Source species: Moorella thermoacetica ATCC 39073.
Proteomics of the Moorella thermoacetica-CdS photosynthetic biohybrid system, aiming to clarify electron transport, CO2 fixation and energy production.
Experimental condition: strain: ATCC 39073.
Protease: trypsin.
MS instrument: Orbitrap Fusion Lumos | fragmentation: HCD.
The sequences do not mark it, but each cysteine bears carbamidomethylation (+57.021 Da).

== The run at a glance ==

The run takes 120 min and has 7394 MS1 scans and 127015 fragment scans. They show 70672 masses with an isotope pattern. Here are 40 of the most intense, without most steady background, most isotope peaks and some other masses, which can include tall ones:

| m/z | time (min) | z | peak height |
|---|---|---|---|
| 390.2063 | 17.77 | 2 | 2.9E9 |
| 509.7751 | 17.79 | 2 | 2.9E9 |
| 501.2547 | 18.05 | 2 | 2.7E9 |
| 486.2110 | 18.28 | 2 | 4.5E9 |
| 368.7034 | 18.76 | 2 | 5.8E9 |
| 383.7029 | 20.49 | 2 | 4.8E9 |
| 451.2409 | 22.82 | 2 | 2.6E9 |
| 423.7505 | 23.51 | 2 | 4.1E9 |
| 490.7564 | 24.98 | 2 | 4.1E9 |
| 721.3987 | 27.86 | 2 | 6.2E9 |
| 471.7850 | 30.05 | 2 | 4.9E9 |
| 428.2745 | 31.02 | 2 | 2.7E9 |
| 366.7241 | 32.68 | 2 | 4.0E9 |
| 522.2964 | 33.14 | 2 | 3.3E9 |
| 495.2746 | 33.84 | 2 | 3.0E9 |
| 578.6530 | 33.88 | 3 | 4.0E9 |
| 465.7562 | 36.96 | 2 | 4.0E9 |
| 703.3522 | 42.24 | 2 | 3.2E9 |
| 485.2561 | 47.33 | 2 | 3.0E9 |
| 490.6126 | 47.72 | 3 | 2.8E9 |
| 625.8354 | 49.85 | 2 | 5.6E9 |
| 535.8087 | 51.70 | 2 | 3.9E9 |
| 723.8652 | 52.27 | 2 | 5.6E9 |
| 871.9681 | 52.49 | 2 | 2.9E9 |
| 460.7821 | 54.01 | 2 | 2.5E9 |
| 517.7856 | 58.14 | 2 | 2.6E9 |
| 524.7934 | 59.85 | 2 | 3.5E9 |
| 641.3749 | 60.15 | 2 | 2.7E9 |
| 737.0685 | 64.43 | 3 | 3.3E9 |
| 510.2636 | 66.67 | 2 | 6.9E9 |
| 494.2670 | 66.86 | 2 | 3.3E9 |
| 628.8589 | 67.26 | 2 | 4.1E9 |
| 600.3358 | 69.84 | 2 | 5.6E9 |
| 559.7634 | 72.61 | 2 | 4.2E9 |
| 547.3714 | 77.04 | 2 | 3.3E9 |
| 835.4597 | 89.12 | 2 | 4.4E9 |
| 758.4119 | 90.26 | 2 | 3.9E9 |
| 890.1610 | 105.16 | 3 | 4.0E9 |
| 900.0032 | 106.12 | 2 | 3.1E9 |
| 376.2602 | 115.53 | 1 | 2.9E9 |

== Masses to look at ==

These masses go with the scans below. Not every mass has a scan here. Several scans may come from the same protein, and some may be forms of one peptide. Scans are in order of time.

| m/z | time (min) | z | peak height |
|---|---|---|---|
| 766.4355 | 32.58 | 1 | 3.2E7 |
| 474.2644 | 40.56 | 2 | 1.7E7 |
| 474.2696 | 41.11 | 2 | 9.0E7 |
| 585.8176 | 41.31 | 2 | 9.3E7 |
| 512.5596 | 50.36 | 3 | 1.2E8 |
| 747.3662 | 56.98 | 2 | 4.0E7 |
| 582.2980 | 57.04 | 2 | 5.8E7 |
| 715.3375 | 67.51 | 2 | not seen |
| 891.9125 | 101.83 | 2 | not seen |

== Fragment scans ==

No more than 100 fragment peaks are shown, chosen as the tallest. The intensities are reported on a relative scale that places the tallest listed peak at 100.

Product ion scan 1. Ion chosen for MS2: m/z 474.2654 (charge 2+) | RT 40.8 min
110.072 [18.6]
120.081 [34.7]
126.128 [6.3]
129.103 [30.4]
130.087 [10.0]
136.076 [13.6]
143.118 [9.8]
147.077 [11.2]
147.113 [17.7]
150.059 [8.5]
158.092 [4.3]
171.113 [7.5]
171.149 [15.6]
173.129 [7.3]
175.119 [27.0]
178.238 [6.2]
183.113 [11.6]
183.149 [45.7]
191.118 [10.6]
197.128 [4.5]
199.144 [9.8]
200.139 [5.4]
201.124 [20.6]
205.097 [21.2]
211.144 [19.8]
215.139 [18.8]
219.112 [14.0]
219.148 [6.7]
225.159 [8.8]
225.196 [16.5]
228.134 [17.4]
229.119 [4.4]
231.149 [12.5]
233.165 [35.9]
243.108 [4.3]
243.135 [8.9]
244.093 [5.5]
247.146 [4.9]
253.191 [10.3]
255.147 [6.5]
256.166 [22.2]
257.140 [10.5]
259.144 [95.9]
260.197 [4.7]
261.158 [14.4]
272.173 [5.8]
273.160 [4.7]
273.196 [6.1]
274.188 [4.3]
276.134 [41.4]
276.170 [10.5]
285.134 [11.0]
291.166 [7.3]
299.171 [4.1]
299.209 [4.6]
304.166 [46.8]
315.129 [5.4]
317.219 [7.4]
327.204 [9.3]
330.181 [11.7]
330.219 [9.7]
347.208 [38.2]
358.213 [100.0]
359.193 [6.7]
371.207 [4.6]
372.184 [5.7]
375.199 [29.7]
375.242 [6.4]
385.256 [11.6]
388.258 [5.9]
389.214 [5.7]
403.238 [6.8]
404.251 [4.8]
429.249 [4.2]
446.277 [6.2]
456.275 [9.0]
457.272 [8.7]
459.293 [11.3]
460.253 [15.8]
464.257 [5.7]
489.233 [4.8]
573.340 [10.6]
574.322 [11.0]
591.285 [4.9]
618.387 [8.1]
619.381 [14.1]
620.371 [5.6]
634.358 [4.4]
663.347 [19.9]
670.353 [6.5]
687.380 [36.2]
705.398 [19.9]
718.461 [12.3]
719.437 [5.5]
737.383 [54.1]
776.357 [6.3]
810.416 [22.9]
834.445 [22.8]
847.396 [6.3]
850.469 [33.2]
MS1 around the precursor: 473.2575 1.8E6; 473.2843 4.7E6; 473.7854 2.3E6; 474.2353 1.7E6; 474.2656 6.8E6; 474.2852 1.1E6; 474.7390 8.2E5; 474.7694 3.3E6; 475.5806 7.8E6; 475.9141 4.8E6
Likeliest peptide: LFNLAQNK [very likely]
Protein: ABC transporter, substrate-binding protein, aliphatic sulfonate (Moth_0465, Q2RL93)
Peak identities:
120.081	imm F
129.103	y1-H2O+
130.087	y1-NH3+
147.113	y1+
233.165	a2+
261.158	b2+
347.208	a3+
372.184	y3-NH3+
375.199	b3+
389.214	y3+
460.253	y4+
573.340	y5+
670.353	b6-NH3+
687.380	b6+
834.445	y7+
Looks chimeric with: PLYDAAGIK [z=2] - b2+ 211.144, y2+ 260.197, y3+ 317.219, y4+ 388.258, y5+ 459.293, b4+ 489.233, y6+ 574.322, y7+ 737.383, y8+ 850.469

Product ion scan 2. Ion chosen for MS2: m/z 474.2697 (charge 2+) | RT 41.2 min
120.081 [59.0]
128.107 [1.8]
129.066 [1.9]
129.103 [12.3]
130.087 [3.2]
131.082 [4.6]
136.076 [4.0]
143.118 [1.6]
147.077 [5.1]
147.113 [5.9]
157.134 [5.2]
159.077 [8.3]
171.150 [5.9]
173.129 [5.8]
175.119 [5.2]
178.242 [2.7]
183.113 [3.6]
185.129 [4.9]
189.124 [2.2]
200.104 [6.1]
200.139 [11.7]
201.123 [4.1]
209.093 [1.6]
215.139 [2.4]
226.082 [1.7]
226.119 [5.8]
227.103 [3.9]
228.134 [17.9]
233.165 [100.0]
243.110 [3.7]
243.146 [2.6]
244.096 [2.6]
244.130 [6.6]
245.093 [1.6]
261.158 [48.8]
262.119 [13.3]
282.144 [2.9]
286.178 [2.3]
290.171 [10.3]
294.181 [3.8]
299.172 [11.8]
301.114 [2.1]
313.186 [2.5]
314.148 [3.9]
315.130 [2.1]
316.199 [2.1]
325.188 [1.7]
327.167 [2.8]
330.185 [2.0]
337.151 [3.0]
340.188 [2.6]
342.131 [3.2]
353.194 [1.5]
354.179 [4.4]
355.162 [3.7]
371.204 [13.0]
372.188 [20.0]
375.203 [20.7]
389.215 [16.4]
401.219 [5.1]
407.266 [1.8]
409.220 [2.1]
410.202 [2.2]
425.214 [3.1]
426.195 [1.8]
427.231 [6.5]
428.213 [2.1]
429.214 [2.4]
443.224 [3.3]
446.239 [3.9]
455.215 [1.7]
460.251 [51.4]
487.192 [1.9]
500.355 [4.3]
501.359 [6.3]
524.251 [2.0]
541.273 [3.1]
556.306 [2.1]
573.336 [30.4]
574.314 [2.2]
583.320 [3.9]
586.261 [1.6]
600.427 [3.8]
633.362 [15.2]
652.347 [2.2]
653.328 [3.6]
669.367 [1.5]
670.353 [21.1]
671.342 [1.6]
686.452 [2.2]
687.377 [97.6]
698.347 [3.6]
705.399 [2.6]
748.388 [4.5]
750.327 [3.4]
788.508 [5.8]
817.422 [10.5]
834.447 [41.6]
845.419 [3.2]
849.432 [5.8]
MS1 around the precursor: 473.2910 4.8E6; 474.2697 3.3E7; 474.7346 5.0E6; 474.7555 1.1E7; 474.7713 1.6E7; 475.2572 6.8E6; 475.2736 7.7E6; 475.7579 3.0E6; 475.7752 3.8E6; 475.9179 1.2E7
The same precursor as scan 1 and at about the same time. Recurring here: that scan's b2+, b3+, b6+, y1+, y3+, y4+, y5+ and y7+.
Likeliest peptide: LFNLAQNK [near certain]
Protein: ABC transporter, substrate-binding protein, aliphatic sulfonate (Moth_0465, Q2RL93)
Peak identities:
120.081	imm F
129.103	y1-H2O+
130.087	y1-NH3+
147.113	y1+
157.134	int(LA-CO)
185.129	int(LA)
200.104	int(AQ)
200.139	int(NL-CO)
228.134	int(NL)
233.165	a2+
243.110	int(QN)
243.146	y2-H2O+
244.130	y2-NH3+
261.158	b2+
262.119	int(FN)
299.172	int(NLA)
313.186	int(LAQ)
314.148	int(AQN)
371.204	y3-H2O+
372.188	y3-NH3+
375.203	b3+
389.215	y3+
427.231	int(NLAQ)
443.224	y4-NH3+
446.239	int(FNLA)
460.251	y4+
556.306	y5-NH3+
573.336	y5+
669.367	b6-H2O+
670.353	b6-NH3+
687.377	b6+
817.422	y7-NH3+
834.447	y7+
Looks chimeric with: VTDPEIFK [z=2] - b2+ 201.123, y2+ 294.181, y3+ 407.266, y5+ 633.362, y6+ 748.388, y7+ 849.432

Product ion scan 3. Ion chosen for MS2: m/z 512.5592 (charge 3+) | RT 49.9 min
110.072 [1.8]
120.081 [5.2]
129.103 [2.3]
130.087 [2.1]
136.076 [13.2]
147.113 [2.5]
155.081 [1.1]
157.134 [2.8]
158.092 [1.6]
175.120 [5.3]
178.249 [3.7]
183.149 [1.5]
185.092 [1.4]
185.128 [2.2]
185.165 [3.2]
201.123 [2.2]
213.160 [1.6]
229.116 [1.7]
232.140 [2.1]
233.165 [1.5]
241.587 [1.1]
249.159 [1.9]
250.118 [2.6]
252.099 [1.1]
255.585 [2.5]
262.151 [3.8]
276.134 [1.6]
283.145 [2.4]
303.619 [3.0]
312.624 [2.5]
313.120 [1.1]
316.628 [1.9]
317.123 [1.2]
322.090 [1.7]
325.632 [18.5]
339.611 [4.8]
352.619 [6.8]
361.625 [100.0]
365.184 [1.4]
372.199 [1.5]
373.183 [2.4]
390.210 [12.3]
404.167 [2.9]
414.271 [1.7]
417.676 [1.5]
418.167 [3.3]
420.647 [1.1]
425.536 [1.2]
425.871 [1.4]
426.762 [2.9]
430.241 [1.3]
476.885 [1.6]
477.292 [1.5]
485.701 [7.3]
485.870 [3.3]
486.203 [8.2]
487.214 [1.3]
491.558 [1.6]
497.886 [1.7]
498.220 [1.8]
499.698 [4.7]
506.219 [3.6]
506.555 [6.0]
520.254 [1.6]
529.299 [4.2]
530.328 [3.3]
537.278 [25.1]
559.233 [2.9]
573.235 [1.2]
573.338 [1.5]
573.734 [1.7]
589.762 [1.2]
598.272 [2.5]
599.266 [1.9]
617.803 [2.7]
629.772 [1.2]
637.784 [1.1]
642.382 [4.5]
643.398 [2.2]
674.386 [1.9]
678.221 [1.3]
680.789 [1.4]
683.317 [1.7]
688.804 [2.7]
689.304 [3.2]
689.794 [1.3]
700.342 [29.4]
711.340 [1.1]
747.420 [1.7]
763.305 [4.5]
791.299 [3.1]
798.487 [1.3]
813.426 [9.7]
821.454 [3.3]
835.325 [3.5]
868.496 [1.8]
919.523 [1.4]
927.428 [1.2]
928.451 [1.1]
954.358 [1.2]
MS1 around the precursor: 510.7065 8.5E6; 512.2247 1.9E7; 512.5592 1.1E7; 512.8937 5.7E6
Likeliest peptide: none found

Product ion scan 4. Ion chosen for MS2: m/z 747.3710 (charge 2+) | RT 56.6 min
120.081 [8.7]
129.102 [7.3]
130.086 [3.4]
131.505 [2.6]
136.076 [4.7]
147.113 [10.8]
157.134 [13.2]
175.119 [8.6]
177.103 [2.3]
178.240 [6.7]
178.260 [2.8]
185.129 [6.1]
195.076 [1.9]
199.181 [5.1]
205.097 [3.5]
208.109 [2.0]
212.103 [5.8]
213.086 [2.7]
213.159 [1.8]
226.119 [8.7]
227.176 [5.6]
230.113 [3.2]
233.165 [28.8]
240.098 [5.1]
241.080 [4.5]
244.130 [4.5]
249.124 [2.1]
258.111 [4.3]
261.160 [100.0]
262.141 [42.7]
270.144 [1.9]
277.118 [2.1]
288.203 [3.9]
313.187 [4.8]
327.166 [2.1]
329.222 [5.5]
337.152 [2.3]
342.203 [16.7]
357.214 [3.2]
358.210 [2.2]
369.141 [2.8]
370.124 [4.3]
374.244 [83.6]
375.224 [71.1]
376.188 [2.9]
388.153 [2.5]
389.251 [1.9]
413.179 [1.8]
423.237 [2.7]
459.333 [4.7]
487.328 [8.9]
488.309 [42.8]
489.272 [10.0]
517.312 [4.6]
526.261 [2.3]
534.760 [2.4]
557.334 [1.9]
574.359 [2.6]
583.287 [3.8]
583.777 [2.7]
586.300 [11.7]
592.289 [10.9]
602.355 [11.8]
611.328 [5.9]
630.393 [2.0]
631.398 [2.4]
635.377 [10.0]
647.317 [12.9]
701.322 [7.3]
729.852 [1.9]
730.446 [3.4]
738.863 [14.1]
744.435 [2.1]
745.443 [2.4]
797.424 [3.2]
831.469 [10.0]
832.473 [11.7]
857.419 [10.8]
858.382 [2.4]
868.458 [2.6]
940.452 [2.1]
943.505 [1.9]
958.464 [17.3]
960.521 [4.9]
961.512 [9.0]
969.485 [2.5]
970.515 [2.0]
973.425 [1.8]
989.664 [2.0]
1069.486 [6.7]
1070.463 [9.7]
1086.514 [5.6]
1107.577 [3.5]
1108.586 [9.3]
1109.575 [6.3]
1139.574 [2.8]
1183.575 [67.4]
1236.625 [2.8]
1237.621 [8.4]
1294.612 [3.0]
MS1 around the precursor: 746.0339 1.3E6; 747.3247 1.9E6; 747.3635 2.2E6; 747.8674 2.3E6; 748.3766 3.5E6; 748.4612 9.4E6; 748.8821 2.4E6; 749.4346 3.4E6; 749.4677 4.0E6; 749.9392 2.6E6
Likeliest peptide: QEEFESNLQTLR [very likely]
Protein: ABC transporter, substrate-binding protein, aliphatic sulfonate (Moth_0465, Q2RL93)
Peak identities:
120.081	imm F
175.119	y1+
230.113	a2+
240.098	b2-H2O+
241.080	b2-NH3+
258.111	b2+
288.203	y2+
369.141	b3-H2O+
370.124	b3-NH3+
389.251	y3+
517.312	y4+
630.393	y5+
744.435	y6+
831.469	y7+
960.521	y8+
1107.577	y9+
1236.625	y10+

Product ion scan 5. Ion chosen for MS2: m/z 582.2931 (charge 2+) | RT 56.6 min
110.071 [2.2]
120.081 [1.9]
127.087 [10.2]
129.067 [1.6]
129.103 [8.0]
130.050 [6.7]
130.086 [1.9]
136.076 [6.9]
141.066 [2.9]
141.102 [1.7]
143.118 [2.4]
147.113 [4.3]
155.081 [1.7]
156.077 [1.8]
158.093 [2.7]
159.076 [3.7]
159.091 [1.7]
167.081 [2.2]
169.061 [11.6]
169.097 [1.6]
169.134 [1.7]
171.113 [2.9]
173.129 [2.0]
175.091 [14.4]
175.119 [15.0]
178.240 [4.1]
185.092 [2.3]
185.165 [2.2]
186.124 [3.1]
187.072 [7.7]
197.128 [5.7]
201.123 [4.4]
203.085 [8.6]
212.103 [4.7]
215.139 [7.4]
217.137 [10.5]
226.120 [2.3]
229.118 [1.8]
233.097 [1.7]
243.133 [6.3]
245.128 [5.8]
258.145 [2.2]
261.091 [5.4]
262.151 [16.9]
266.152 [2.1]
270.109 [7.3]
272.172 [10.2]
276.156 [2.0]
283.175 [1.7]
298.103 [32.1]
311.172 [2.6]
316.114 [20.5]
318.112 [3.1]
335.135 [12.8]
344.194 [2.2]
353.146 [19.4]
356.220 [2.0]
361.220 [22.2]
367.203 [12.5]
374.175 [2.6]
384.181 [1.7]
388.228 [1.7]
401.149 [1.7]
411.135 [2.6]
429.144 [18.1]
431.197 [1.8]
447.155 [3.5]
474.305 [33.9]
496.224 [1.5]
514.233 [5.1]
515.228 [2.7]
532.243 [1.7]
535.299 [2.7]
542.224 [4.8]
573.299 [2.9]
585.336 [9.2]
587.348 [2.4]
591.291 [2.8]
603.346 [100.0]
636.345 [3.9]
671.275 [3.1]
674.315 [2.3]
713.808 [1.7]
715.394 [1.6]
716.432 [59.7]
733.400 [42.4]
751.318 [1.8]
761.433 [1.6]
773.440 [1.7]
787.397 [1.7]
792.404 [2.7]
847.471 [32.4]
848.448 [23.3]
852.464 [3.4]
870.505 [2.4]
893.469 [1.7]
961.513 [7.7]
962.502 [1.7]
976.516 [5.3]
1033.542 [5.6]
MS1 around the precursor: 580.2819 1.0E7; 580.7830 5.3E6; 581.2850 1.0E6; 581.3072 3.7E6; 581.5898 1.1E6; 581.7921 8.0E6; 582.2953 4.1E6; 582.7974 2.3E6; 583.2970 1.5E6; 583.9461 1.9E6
Likeliest peptide: EGEMIEIVSR at M+1 [very likely]
Protein: NADP(+)-dependent formate dehydrogenase subunit alpha (fdhA, P77908)
Peak identities:
158.093	y1-NH3+
159.076	a2+
169.061	b2-H2O+
175.119	y1+
187.072	b2+
215.139	int(IE-CO)
233.097	int(EM-CO)
243.133	int(IE)
245.128	y2-NH3+
261.091	int(EM)
262.151	y2+
298.103	b3-H2O+
316.114	b3+
318.112	int(GEM)
344.194	y3-NH3+
356.220	int(IEI)
361.220	y3+
374.175	int(EMI)
429.144	b4-H2O+
447.155	b4+
474.305	y4+
542.224	b5-H2O+
585.336	y5-H2O+
603.346	y5+
671.275	b6-H2O+
716.432	y6+
847.471	y7+
976.516	y8+
1033.542	y9+
Looks chimeric with: AMIDPTFVNR [z=2] - b2+ 203.085, y3+ 388.228, b4+ 431.197, y4+ 535.299, y5+ 636.345, y6+ 733.400, y8+ 961.513

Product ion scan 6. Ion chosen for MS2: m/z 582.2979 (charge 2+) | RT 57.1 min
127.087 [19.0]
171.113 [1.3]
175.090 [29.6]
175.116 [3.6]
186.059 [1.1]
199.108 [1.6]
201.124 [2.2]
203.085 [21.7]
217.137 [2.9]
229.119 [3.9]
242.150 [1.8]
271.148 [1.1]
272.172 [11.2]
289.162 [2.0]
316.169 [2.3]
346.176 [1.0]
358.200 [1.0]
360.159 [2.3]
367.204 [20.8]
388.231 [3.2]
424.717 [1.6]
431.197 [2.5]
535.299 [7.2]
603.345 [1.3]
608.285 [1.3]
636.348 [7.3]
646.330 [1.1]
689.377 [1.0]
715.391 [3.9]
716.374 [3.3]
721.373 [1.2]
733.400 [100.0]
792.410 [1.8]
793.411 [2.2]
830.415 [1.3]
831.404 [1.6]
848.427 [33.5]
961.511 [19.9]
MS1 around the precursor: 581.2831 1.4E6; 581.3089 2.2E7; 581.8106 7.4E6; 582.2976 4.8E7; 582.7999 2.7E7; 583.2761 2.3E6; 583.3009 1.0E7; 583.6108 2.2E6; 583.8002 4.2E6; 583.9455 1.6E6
Likeliest peptide: AMIDPTFVNR [near certain]
Protein: ABC transporter, substrate-binding protein, aliphatic sulfonate (Moth_0465, Q2RL93)
Peak identities:
171.113	int(PT-CO)
175.090	a2+
175.116	y1+
199.108	int(PT)
201.124	int(ID-CO)
203.085	b2+
229.119	int(ID)
289.162	y2+
316.169	b3+
346.176	int(PTF)
358.200	y6-H2O++
360.159	int(MID)
367.204	y6++
388.231	y3+
424.717	y7++
431.197	b4+
535.299	y4+
636.348	y5+
715.391	y6-H2O+
716.374	y6-NH3+
733.400	y6+
830.415	y7-H2O+
831.404	y7-NH3+
848.427	y7+
961.511	y8+

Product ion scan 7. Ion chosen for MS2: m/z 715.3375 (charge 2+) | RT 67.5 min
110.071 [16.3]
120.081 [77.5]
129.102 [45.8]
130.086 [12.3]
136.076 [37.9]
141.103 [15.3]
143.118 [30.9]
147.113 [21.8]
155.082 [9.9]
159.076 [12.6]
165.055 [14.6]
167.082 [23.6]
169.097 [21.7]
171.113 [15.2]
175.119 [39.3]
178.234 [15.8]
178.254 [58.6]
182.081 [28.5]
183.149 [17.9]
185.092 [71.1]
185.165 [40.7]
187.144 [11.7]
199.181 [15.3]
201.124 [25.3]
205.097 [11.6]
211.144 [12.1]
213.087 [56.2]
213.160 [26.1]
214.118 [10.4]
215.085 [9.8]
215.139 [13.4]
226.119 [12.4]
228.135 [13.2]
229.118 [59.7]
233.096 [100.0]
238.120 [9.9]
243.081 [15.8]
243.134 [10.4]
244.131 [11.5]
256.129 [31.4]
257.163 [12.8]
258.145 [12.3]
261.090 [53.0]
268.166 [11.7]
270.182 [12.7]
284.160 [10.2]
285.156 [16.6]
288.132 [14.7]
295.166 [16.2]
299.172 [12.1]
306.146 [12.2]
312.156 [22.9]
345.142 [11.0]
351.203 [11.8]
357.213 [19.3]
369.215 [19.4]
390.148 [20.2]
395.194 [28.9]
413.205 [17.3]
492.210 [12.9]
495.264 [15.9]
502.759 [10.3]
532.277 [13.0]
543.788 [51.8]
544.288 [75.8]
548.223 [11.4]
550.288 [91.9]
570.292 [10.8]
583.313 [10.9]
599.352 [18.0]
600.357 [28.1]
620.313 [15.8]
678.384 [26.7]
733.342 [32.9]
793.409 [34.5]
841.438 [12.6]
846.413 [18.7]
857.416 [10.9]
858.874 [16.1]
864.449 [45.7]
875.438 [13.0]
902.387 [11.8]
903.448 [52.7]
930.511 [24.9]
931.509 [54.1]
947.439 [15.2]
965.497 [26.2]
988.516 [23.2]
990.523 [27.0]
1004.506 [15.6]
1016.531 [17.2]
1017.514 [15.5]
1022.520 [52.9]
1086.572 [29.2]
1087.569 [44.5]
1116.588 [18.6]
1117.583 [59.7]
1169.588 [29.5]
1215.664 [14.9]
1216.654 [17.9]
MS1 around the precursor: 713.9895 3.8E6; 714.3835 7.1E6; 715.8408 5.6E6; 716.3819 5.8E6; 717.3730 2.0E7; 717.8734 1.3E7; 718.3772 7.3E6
Likeliest peptide: EMFGTADKPGTLY [near certain]
Protein: ABC transporter, substrate-binding protein, aliphatic sulfonate (Moth_0465, Q2RL93)
Peak identities:
120.081	imm F
136.076	imm Y
182.081	y1+
233.096	a2+
238.120	int(PGT-H2O)
243.081	b2-H2O+
256.129	int(PGT)
261.090	b2+
295.166	y2+
306.146	int(FGT)
345.142	int(GTAD)
369.215	int(PGTL)
390.148	b3-H2O+
502.759	y10-H2O++
532.277	y5-H2O+
548.223	b5-H2O+
550.288	y5+
678.384	y6+
793.409	y7+
864.449	y8+
965.497	y9+
1004.506	y10-H2O+
1022.520	y10+
1169.588	y11+

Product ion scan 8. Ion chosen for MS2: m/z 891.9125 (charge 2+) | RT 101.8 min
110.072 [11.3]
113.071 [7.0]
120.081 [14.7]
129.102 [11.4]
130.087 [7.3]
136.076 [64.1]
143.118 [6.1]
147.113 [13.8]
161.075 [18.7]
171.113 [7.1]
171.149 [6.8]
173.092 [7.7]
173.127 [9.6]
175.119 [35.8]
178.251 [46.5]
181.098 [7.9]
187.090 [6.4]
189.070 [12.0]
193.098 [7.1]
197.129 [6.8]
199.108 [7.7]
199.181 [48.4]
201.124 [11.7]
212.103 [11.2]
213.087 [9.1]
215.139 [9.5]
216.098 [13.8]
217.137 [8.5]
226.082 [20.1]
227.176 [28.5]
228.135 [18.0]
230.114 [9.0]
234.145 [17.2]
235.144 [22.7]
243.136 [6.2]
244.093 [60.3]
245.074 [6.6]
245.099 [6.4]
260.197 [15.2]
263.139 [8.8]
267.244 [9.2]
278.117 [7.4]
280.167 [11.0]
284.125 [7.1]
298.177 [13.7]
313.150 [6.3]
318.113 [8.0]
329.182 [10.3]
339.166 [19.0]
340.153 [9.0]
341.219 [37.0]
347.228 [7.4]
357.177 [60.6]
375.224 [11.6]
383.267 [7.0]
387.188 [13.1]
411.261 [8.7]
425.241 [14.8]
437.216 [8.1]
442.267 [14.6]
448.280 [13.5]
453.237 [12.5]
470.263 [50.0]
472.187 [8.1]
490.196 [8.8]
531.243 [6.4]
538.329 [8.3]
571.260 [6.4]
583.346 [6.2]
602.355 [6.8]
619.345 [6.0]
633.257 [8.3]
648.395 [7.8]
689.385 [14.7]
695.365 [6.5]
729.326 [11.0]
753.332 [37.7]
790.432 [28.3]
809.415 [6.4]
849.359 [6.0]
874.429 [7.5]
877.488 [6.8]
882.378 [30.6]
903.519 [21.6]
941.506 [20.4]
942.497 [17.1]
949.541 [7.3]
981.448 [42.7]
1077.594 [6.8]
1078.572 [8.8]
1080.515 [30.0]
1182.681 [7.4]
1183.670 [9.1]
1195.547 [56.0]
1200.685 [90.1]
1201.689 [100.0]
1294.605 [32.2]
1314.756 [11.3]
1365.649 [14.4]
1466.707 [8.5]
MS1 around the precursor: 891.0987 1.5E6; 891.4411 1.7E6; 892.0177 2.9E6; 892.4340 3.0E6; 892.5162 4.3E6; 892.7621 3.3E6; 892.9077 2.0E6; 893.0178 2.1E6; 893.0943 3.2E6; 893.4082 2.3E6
Likeliest peptide: unknown
Some peaks fit a peptide that may have been co-isolated: LINELPTVITSNLDLK [z=2] - y1+ 147.113, b2+ 227.176, y2+ 260.197, b3+ 341.219, y3+ 375.224, b4+ 470.263, b5+ 583.346, y5+ 602.355, y6+ 689.385, y7+ 790.432, y8+ 903.519, y11+ 1200.685

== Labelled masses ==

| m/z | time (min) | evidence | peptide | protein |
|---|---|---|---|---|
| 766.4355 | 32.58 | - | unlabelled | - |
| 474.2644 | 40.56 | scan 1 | LFNLAQNK | ABC transporter, substrate-binding protein, aliphatic sulfonate (Q2RL93) |
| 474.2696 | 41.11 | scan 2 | LFNLAQNK | ABC transporter, substrate-binding protein, aliphatic sulfonate (Q2RL93) |
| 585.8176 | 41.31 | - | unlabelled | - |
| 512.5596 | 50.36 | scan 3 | unlabelled | - |
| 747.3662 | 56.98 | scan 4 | QEEFESNLQTLR | ABC transporter, substrate-binding protein, aliphatic sulfonate (Q2RL93) |
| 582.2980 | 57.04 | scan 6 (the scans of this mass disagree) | AMIDPTFVNR | ABC transporter, substrate-binding protein, aliphatic sulfonate (Q2RL93) |
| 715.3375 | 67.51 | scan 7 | EMFGTADKPGTLY | ABC transporter, substrate-binding protein, aliphatic sulfonate (Q2RL93) |
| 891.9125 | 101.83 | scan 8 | unlabelled | - |

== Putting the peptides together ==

- Scans 1, 2, 4, 6 and 7: 4 peptides of ABC transporter, substrate-binding protein, aliphatic sulfonate (Moth_0465, Q2RL93). These scans cover residues 279-311 and 335-344 of its 347 residues.